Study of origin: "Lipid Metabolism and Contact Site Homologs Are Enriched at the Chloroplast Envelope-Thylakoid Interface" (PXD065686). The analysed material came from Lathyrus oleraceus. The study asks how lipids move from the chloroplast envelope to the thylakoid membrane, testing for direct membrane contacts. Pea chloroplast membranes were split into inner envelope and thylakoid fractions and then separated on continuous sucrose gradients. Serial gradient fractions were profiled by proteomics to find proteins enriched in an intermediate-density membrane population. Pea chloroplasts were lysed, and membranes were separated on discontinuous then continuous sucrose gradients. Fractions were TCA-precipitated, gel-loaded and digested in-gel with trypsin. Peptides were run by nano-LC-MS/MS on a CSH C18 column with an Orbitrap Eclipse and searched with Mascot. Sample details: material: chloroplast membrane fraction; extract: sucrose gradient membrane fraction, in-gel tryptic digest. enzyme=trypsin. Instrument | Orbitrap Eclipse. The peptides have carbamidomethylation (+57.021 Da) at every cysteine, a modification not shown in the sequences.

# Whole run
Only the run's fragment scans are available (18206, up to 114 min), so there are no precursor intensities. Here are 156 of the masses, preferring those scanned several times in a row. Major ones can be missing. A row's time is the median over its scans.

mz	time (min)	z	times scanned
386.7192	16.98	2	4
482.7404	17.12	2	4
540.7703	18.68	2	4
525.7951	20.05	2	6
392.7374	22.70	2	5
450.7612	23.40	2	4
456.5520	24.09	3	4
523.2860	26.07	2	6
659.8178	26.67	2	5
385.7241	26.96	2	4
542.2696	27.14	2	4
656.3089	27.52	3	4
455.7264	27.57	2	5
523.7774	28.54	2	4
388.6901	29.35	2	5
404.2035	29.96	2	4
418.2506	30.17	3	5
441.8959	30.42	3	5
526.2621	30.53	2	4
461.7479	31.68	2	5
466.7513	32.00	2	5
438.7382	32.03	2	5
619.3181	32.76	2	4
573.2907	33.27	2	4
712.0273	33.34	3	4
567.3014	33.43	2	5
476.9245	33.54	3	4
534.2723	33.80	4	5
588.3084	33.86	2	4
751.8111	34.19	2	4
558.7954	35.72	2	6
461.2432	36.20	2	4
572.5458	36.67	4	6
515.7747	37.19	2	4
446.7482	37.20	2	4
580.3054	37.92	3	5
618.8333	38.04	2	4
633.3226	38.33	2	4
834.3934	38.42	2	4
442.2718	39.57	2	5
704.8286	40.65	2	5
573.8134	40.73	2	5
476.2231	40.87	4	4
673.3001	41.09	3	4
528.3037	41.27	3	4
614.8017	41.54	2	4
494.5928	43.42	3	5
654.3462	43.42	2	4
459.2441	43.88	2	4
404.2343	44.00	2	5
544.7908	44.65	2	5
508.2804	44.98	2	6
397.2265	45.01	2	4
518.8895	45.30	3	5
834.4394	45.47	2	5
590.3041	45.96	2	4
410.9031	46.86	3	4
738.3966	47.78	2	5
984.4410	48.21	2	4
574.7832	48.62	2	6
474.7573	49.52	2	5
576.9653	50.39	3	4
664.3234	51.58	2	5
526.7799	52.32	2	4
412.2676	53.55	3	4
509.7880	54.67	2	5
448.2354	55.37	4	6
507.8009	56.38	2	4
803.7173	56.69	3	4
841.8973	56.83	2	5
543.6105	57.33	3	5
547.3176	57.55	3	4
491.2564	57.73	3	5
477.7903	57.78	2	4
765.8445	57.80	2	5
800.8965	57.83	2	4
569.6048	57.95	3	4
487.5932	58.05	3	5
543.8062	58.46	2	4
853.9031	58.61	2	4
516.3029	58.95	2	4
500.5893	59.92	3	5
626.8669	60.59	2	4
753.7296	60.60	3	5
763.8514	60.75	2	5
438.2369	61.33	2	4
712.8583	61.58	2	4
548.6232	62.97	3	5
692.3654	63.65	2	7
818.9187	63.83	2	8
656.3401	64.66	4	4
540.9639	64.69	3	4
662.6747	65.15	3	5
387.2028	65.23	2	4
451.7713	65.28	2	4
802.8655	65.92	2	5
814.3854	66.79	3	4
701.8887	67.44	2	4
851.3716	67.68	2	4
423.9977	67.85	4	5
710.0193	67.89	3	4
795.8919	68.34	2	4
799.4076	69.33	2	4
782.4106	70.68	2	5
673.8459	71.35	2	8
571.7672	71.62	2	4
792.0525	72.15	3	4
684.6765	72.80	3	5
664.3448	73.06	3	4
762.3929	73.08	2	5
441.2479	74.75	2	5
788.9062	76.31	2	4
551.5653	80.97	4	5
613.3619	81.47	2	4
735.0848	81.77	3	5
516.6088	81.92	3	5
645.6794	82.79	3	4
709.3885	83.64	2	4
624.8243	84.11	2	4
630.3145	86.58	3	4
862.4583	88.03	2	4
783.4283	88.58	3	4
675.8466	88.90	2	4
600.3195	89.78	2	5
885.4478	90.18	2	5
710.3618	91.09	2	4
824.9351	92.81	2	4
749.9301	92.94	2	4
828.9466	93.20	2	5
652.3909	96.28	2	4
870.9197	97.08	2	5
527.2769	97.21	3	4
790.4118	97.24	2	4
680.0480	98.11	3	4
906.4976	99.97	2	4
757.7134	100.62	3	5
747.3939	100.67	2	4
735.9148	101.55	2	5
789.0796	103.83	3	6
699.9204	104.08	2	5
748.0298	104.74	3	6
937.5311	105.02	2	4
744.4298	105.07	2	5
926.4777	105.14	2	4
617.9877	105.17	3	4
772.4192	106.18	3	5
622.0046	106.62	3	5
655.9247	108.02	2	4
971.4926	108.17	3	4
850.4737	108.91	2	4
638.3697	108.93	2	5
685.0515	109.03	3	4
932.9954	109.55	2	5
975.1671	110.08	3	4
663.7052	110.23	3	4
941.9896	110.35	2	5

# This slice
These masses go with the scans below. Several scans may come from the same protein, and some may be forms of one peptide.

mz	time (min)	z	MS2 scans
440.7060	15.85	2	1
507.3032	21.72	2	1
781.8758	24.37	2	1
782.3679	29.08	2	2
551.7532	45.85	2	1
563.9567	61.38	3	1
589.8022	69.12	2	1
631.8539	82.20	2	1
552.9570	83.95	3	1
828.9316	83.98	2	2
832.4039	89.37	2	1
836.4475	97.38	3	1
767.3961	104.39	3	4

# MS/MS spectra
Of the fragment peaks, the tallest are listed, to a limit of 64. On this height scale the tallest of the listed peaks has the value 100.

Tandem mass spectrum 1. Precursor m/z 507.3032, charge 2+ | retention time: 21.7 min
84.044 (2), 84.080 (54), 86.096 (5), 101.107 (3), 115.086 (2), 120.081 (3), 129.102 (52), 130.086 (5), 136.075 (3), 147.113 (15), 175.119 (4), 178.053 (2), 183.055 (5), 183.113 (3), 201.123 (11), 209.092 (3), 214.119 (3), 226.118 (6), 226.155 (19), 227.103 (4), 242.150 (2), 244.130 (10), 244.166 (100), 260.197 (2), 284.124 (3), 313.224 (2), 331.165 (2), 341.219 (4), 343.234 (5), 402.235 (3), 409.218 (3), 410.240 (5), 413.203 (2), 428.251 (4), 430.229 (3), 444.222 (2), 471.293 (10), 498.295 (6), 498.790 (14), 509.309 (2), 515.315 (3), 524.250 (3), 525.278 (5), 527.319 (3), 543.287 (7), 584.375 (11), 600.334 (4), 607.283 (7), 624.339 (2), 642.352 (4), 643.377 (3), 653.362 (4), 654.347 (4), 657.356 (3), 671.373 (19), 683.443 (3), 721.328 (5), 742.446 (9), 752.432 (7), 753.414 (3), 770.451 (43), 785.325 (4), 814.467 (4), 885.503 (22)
Matches:
1. KDSVIGAVPK | 99%
Source protein: Thioredoxin M-type, chloroplastic (P48384)
Assignments:
- y2, 244.166
- imm K-NH3, 84.080
- y1-H2O, 129.102
- y9, 885.503
- b7, 671.373
- y2-H2O, 226.155
- y1, 147.113
- parent-NH3^2+, 498.790
- y6, 584.375
- y5, 471.293
- b2, 244.130
- b8-H2O, 752.432
- b2-H2O, 226.118
- parent-H2O^2+, 498.295
- y1-NH3, 130.086
- imm L/I, 86.096
- y3, 343.234
- b2-NH3, 227.103
- internal VIGA, 341.219
- b6, 600.334
- b7-NH3, 654.347
- b7-H2O, 653.362
- y7, 683.443
- a1, 101.107
- b4, 430.229
- a4, 402.235
- a7, 643.377
- b8-NH3, 753.414
- b4-NH3, 413.203
- b3, 331.165
- internal IGA, 242.150

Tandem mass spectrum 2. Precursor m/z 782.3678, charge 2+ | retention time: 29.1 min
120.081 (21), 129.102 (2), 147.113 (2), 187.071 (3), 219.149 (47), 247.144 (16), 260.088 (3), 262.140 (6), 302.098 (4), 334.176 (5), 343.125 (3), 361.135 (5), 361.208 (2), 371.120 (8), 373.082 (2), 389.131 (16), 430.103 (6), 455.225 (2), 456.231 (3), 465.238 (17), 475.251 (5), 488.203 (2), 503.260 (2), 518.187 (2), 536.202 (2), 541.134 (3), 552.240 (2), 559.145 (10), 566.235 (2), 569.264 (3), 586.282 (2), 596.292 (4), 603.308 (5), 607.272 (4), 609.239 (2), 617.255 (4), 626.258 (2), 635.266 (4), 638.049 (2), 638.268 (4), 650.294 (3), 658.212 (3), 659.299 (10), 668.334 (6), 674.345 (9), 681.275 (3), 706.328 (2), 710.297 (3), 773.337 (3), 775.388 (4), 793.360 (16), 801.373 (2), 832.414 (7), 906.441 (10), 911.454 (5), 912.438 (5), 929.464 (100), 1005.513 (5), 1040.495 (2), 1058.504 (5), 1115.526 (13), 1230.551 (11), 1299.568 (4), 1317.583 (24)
Matches:
1. FVSN(+0.98)GEPGTAQNVDK | 99%
Source protein: Peroxisomal biogenesis factor (KIW84_033723, A0A9D4XWM4)
Assignments:
- y9, 929.464
- a2, 219.149
- y13, 1317.583
- imm F, 120.081
- y9^2+, 465.238
- internal SN(+0.98)GE, 389.131
- b2, 247.144
- y11, 1115.526
- y12, 1230.551
- y13^2+, 659.299
- y6, 674.345
- y8, 832.414
- y2, 262.140
- b3, 334.176
- y4, 475.251
- y9-H2O, 911.454
- y5, 603.308
- y9-NH3, 912.438
- y10, 1058.504
- y12-NH3^2+, 607.272
- y13-H2O, 1299.568
- b6-H2O, 617.255
- b6, 635.266
- y7, 775.388
- internal N(+0.98)GE, 302.098
- internal GE, 187.071
- internal SN(+0.98)G, 260.088
- y13-H2O^2+, 650.294
- y9-H2O^2+, 456.231
- internal PGTAQN, 569.264
- y10-H2O, 1040.495
- internal PGTAQ, 455.225
- y1, 147.113
- y3, 361.208
- y1-H2O, 129.102
- y5-NH3, 586.282

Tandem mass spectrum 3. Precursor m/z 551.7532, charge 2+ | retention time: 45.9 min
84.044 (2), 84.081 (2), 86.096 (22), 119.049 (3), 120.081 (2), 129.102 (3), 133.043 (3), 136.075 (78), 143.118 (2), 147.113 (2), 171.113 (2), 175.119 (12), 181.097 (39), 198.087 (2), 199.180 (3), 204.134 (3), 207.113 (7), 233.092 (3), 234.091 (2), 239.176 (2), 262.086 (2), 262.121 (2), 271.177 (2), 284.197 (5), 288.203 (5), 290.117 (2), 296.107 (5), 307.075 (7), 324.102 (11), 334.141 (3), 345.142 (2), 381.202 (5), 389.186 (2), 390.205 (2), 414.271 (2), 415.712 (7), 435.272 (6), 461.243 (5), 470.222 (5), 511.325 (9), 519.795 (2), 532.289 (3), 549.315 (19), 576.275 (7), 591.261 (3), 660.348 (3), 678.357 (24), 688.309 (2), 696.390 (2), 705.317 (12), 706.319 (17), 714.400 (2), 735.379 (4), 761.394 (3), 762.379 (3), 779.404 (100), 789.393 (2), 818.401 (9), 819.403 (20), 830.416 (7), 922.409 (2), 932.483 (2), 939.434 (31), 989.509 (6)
Matches:
1. YCTENFLR | 99%
Source protein: NmrA-like domain-containing protein (KIW84_050015, A0A9D4WIR4)
Assignments:
- y6, 779.404
- imm Y, 136.075
- y7, 939.434
- y5, 678.357
- imm L/I, 86.096
- y4, 549.315
- y1, 175.119
- b2, 324.102
- y3, 435.272
- y7^2+, 470.222
- a2, 296.107
- y6-H2O^2+, 381.202
- y2, 288.203
- imm C(cam), 133.043
- y6-H2O, 761.394
- y4-NH3, 532.289
- y5-H2O, 660.348
- y6-NH3, 762.379
- imm E-H2O, 84.044
- y7-NH3, 922.409
- imm F, 120.081
- internal CT-CO, 234.091
- internal NF, 262.121
- internal TEN, 345.142
- internal CT, 262.086
- y6^2+, 390.205
- y2-NH3, 271.177
Probable co-eluting peptide: LGIIEDATNR [z=2] - b2 171.113, b3 284.197, y5 576.275, y6 705.317, y7 818.401

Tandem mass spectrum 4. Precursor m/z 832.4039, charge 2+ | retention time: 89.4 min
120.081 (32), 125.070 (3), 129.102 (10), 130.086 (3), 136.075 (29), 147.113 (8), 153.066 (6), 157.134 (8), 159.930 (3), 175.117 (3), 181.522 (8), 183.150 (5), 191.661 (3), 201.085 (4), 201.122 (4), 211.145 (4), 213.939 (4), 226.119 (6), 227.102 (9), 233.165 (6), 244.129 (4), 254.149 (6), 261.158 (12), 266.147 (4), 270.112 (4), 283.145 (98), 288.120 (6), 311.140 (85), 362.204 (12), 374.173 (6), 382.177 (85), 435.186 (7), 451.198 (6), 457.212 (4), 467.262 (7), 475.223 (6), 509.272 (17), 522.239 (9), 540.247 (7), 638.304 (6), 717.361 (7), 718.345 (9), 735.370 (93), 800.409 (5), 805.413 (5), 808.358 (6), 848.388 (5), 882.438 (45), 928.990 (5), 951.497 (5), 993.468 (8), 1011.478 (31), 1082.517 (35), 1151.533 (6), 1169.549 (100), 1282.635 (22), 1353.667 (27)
Matches:
1. FYAISAEFPEFTNK | 99%
Source protein: Calreticulin (KIW84_064128, A0A9D4WAS3)
Assignments:
- y10, 1169.549
- a2, 283.145
- y6, 735.370
- b2, 311.140
- b3, 382.177
- y7, 882.438
- y9, 1082.517
- imm F, 120.081
- y8, 1011.478
- imm Y, 136.075
- y12, 1353.667
- y11, 1282.635
- y4, 509.272
- y3, 362.204
- y2, 261.158
- y1-H2O, 129.102
- y6-NH3, 718.345
- internal PE, 227.102
- y8-H2O, 993.468
- y1, 147.113
- y6-H2O, 717.361
- internal SAEF, 435.186
- internal PEFT, 475.223
- internal EFP, 374.173
- internal SAE, 288.120
- y10-H2O, 1151.533
- y2-NH3, 244.129
- internal IS, 201.122
- internal AE, 201.085
- y1-NH3, 130.086

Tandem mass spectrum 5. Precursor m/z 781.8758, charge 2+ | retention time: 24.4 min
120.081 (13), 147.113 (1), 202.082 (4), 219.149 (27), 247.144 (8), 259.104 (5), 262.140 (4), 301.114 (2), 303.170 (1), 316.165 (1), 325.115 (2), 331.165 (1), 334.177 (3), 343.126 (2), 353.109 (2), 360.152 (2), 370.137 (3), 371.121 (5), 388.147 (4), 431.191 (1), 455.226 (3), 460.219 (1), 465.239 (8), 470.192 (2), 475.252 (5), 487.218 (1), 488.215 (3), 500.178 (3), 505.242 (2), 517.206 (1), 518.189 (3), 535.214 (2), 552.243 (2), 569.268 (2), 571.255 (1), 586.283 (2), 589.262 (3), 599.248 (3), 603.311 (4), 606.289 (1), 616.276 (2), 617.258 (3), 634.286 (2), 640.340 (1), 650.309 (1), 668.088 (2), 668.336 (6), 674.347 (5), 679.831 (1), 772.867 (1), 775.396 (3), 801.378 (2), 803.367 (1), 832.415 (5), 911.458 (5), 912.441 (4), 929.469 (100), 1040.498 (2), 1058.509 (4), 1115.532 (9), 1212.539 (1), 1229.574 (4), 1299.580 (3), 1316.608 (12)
Relative to scan 2, the neutral mass is about 0.98 Da lighter. Recurring here: that scan's y5, y6, y7, y8, y9, y9^2+, y10 and y11. Shifted by that mass: that scan's b6 to 634.286, y12 to 1229.574, y13 to 1316.608.
Matches:
1. FVSNGEPGTAQNVDK | 99%
Source protein: Peroxisomal biogenesis factor (KIW84_033723, A0A9D4XWM4)
Assignments:
- y9, 929.469
- a2, 219.149
- imm F, 120.081
- y13, 1316.608
- y11, 1115.532
- y9^2+, 465.239
- b2, 247.144
- y6, 674.347
- internal SNG, 259.104
- y8, 832.415
- y9-H2O, 911.458
- y4, 475.252
- internal SNGE, 388.147
- y2, 262.140
- internal SN, 202.082
- y5, 603.311
- y10, 1058.509
- y9-NH3, 912.441
- y12, 1229.574
- b6-NH3, 617.258
- y7, 775.396
- b5-NH3, 488.215
- internal PGTAQ, 455.226
- b3, 334.177
- y13-NH3, 1299.580
- y10-H2O, 1040.498
- internal PGTAQN, 569.268
- b6, 634.286
- b6-H2O, 616.276
- internal NGE, 301.114
- b5, 505.242
- y5-NH3, 586.283
- y12-NH3, 1212.539
- y12-H2O^2+, 606.289
- parent-H2O^2+, 772.867
- y1, 147.113
- b3-H2O, 316.165
- b4-NH3, 431.191

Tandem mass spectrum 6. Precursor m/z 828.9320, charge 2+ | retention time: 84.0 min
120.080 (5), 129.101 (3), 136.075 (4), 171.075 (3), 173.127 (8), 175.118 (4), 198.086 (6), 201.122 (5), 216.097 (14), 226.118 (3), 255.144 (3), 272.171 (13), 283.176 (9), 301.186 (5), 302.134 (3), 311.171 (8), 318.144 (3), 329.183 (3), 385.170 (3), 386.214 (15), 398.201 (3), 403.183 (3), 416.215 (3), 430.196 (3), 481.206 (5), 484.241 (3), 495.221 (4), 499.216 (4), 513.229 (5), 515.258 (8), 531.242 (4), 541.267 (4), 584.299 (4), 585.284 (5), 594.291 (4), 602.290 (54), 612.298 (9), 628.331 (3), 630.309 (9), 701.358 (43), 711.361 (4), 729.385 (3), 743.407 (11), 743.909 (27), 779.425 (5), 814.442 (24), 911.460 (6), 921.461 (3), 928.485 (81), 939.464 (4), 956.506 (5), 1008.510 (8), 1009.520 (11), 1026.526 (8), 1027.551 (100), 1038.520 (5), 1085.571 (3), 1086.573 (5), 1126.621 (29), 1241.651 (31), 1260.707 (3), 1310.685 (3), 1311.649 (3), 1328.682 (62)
Matches:
1. GASISDVVNLVSENPR | 99%
Source protein: mTERF protein (KIW84_014245, A0A9D5BML4)
Assignments:
- y9, 1027.551
- y8, 928.485
- y12, 1328.682
- y5, 602.290
- y6, 701.358
- y11, 1241.651
- y10, 1126.621
- y7, 814.442
- y3, 386.214
- b3, 216.097
- y2, 272.171
- b7-H2O, 612.298
- b7, 630.309
- b4-H2O, 311.171
- internal SI-CO, 173.127
- y4, 515.258
- b3-H2O, 198.086
- y8-NH3, 911.460
- b10, 956.506
- b6-H2O, 513.229
- internal SI, 201.122
- a4, 301.186
- y1, 175.118
- b8-H2O, 711.361
- b6, 531.242
- y2-NH3, 255.144
- internal SDV, 302.134
- internal SISD, 403.183
- b5, 416.215
- b5-H2O, 398.201
- b4, 329.183
- internal VSEN, 430.196
- b8, 729.385
- y12-NH3, 1311.649

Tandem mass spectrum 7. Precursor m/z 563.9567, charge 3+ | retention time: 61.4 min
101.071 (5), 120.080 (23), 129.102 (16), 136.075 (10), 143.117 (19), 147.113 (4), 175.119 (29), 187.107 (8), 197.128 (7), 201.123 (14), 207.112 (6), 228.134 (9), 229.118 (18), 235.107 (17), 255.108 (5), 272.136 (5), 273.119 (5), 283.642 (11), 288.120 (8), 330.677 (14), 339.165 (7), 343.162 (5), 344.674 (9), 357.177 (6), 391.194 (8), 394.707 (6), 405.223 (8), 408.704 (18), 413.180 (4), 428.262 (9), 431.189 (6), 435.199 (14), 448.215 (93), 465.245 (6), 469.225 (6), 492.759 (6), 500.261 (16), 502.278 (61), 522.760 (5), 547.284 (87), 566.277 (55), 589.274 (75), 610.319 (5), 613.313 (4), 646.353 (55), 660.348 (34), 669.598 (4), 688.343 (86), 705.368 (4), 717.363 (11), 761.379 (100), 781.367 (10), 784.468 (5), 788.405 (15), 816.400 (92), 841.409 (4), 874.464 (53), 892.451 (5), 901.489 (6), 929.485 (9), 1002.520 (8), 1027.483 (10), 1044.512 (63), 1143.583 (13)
Matches:
1. DRYPGVQIDVVGTDR | 99%
Source protein: Photosynthetic NDH subunit of subcomplex B 1 (KIW84_076945, A0A9D4VZ51)
Assignments:
- y7, 761.379
- y4, 448.215
- b7, 816.400
- y5, 547.284
- b6, 688.343
- b5, 589.274
- b9, 1044.512
- y6, 646.353
- y8, 874.464
- a6, 660.348
- y1, 175.119
- b7^2+, 408.704
- internal ID, 229.118
- a7, 788.405
- b3, 435.199
- internal ID-CO, 201.123
- b10, 1143.583
- imm Y, 136.075
- b9-NH3, 1027.483
- b6^2+, 344.674
- internal VQ, 228.134
- b8, 929.485
- y3, 391.194
- y9, 1002.520
- a8, 901.489
- internal QID, 357.177
- y4-NH3, 431.189
- b8^2+, 465.245
- y9-H2O^2+, 492.759
- internal PGVQID, 610.319
- b2-NH3, 255.108
- b2, 272.136
- imm Q, 101.071
- b9^2+, 522.760
- y2-NH3, 273.119
- b11-NH3^2+, 613.313

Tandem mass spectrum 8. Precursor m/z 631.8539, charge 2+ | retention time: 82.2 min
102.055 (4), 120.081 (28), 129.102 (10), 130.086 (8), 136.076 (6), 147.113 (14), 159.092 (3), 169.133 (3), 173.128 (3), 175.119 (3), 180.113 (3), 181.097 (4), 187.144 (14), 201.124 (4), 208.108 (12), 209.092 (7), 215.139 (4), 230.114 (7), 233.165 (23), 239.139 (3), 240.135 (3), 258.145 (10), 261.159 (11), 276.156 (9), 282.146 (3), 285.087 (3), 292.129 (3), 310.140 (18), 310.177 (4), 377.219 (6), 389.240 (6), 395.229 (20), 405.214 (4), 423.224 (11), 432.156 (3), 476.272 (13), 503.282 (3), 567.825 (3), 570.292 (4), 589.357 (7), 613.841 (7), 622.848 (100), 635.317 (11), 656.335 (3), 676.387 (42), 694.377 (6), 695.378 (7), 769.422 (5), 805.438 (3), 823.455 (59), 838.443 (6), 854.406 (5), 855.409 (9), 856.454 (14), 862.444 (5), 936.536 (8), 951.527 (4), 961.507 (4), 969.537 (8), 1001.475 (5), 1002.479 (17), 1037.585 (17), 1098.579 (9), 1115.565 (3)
Matches:
1. QPTLFSLSLEK | 99%
Source protein: mTERF protein (KIW84_014245, A0A9D5BML4)
Assignments:
- parent-H2O^2+, 622.848
- y7, 823.455
- y6, 676.387
- imm F, 120.081
- internal LF-CO, 233.165
- b3-NH3, 310.140
- y9, 1037.585
- internal TL-CO, 187.144
- b8-H2O, 856.454
- y1, 147.113
- y4, 476.272
- b2-H2O, 208.108
- internal LF, 261.159
- b4-NH3, 423.224
- y1-H2O, 129.102
- y2-H2O, 258.145
- b10-H2O, 1098.579
- y2, 276.156
- b9-H2O, 969.537
- y8, 936.536
- y1-NH3, 130.086
- y5, 589.357
- b2-NH3, 209.092
- y3, 389.240
- b7-H2O, 769.422
- internal TL, 215.139
- internal SL, 201.124
- imm E, 102.055
- b5-NH3, 570.292
- y7-H2O, 805.438
- internal SL-CO, 173.128
- b6-H2O, 656.335
- y10^2+, 567.825

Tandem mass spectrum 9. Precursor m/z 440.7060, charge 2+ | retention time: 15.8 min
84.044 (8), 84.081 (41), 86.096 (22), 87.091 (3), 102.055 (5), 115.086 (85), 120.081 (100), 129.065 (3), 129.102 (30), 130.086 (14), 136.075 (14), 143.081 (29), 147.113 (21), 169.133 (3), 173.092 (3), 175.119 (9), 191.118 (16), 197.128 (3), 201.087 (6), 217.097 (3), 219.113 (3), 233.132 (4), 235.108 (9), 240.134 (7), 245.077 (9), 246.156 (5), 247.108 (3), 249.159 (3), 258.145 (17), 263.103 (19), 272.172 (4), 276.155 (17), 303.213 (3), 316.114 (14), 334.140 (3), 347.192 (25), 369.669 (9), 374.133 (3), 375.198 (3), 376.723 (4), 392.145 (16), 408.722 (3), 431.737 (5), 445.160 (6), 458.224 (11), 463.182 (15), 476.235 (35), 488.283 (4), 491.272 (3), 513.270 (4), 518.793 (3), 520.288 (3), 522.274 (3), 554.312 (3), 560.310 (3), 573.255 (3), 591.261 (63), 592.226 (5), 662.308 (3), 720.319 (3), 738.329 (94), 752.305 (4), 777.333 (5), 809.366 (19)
Matches:
1. AAFDEAEK | 99%
Source protein: Calreticulin (KIW84_064128, A0A9D4WAS3)
Assignments:
- imm F, 120.081
- y6, 738.329
- a2, 115.086
- y5, 591.261
- imm K-NH3, 84.081
- y4, 476.235
- y1-H2O, 129.102
- b2, 143.081
- y3, 347.192
- y1, 147.113
- y7, 809.366
- internal FD, 263.103
- y2, 276.155
- y2-H2O, 258.145
- internal FDE, 392.145
- internal AF-CO, 191.118
- internal AFDE, 463.182
- internal DEA, 316.114
- y1-NH3, 130.086
- y4-H2O, 458.224
- y6^2+, 369.669
- internal DE, 245.077
- internal FD-CO, 235.108
- imm E-H2O, 84.044
- internal DEAE, 445.160
- internal EA, 201.087
- imm E, 102.055
- internal EA-CO, 173.092
- y5-H2O, 573.255
- internal AFD, 334.140
- internal FDE-H2O, 374.133
- y6-H2O, 720.319
- internal AF, 219.113

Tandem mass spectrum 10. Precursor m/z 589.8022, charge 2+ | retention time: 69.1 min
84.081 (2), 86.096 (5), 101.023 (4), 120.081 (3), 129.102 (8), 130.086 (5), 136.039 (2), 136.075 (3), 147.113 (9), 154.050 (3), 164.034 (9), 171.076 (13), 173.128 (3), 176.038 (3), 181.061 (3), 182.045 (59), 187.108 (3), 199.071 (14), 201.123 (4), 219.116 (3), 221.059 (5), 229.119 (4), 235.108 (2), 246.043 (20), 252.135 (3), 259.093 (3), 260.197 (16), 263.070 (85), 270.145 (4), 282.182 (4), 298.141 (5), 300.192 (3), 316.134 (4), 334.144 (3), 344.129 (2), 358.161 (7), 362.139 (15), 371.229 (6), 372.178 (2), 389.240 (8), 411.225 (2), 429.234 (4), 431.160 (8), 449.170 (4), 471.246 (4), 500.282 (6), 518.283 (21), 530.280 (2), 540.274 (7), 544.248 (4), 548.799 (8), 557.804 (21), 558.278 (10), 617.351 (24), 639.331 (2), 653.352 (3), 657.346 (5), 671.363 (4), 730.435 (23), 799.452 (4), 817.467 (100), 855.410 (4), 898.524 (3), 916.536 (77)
Matches:
1. DM(+15.99)VSLVEELK | 99%
Source protein: mTERF protein (KIW84_014245, A0A9D5BML4)
Assignments:
- y7, 817.467
- b2, 263.070
- y8, 916.536
- y5, 617.351
- y6, 730.435
- parent-CH4SO^2+, 557.804
- y4, 518.283
- y2, 260.197
- b3, 362.139
- b2-CH4SO, 199.071
- y1, 147.113
- y3, 389.240
- y1-H2O, 129.102
- b4-H2O, 431.160
- internal VEE, 358.161
- y3-H2O, 371.229
- b3-CH4SO, 298.141
- imm L/I, 86.096
- y1-NH3, 130.086
- internal LVEE, 471.246
- internal SLVE, 429.234
- b4, 449.170
- internal VSL-H2O, 282.182
- internal VE, 229.119
- y7-H2O, 799.452
- internal SL, 201.123
- b5-H2O, 544.248
- b8-CH4SO, 855.410
- y8-H2O, 898.524
- internal EE, 259.093
- internal SL-CO, 173.128
- internal VSL, 300.192
- a3, 334.144
- internal VS, 187.108
- b3-H2O, 344.129
- imm K-NH3, 84.081
- internal EEL, 372.178

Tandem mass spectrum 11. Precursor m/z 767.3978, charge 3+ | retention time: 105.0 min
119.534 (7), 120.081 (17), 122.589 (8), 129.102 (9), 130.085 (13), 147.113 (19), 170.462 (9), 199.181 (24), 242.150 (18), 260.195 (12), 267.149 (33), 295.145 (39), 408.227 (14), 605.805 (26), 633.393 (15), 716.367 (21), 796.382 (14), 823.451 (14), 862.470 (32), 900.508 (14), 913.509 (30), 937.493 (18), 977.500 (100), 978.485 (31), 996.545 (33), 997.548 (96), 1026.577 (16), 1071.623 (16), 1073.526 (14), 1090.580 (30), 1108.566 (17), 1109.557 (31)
Matches: unidentified

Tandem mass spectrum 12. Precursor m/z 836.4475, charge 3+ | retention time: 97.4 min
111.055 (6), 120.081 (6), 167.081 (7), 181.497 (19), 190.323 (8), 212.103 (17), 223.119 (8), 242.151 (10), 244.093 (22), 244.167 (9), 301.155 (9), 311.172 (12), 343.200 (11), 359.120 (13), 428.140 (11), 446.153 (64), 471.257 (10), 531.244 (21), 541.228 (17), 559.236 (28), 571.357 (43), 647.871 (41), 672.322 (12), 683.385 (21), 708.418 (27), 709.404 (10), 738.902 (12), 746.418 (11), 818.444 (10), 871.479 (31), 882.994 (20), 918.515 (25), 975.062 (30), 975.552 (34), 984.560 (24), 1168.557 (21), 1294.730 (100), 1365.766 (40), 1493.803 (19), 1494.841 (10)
Matches:
1. SDQDIIASAIQAPNVLYHPLVSR | 99%
Source protein: mTERF protein (KIW84_014245, A0A9D5BML4)
Assignments:
- y11, 1294.730
- b4, 446.153
- y5, 571.357
- y11^2+, 647.871
- y12, 1365.766
- y7, 871.479
- y18^2+, 975.062
- b5, 559.236
- y6, 708.418
- y17^2+, 918.515
- y8, 984.560
- internal DQ, 244.093
- y12^2+, 683.385
- a5, 531.244
- y16^2+, 882.994
- internal PN, 212.103
- b5-H2O, 541.228
- internal DQD, 359.120
- b6, 672.322
- y13-NH3^2+, 738.902
- internal PNV, 311.172
- b4-H2O, 428.140
- internal IASA, 343.200
- internal IQ, 242.151

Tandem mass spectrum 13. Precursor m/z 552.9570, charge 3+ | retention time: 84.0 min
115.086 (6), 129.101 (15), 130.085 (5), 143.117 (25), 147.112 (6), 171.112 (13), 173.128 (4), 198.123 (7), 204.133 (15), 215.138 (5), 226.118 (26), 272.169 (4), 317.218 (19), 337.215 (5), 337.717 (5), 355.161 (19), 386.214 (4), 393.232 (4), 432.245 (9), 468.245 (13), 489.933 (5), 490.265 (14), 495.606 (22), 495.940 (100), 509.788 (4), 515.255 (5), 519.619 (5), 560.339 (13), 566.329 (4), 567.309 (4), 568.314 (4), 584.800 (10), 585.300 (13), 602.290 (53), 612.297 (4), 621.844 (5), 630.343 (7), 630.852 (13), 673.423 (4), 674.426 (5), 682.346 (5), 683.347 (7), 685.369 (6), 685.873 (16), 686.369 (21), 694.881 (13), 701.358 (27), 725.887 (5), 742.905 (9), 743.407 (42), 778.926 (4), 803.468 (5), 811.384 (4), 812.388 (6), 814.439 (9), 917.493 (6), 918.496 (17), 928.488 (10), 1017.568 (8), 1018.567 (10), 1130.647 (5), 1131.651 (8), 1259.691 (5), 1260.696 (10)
The same neutral mass as scan 6, in a different charge state and at about the same time. Recurring here: that scan's y2, y3, y4, y5, y6, y7 and y8.
Matches:
1. GASISDVVNLVSENPR | 90%
Source protein: mTERF protein (KIW84_014245, A0A9D5BML4)
Assignments:
- y5, 602.290
- y6, 701.358
- y8, 928.488
- y7, 814.439
- y6-H2O, 683.347
- y4, 515.255
- y3, 386.214
- b7-H2O, 612.297
- y2, 272.169
Probable co-eluting peptide: VAPQELVDEIKDIGK [z=3] - y1 147.112, b2 171.112, y2 204.133, y3 317.218, y4 432.245, y5 560.339, y6 673.423, y8 917.493

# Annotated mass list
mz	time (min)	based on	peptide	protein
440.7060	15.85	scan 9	AAFDEAEK	Calreticulin (A0A9D4WAS3)
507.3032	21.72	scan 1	KDSVIGAVPK	Thioredoxin M-type, chloroplastic (P48384)
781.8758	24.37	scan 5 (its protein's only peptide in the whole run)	FVSNGEPGTAQNVDK	Peroxisomal biogenesis factor (A0A9D4XWM4) (rests on one peptide)
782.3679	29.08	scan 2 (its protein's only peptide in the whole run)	FVSN(+0.98)GEPGTAQNVDK	Peroxisomal biogenesis factor (A0A9D4XWM4) (rests on one peptide)
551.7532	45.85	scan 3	YCTENFLR	NmrA-like domain-containing protein (A0A9D4WIR4)
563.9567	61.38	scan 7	DRYPGVQIDVVGTDR	Photosynthetic NDH subunit of subcomplex B 1 (A0A9D4VZ51)
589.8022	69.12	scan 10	DM(+15.99)VSLVEELK	mTERF protein (A0A9D5BML4)
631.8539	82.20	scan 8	QPTLFSLSLEK	mTERF protein (A0A9D5BML4)
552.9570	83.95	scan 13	GASISDVVNLVSENPR	mTERF protein (A0A9D5BML4)
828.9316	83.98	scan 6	GASISDVVNLVSENPR	mTERF protein (A0A9D5BML4)
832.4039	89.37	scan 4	FYAISAEFPEFTNK	Calreticulin (A0A9D4WAS3)
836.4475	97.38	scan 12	SDQDIIASAIQAPNVLYHPLVSR	mTERF protein (A0A9D5BML4)
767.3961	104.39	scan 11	unknown	-

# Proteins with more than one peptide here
- Scans 4 and 9: 2 peptides of Calreticulin (KIW84_064128, A0A9D4WAS3). These scans cover residues 79-92 and 361-368 of its 419 residues.
- Scans 6, 8, 10, 12 and 13: 4 peptides of mTERF protein (KIW84_014245, A0A9D5BML4). These scans cover residues 142-157, 180-202, 232-241 and 323-333 of its 401 residues.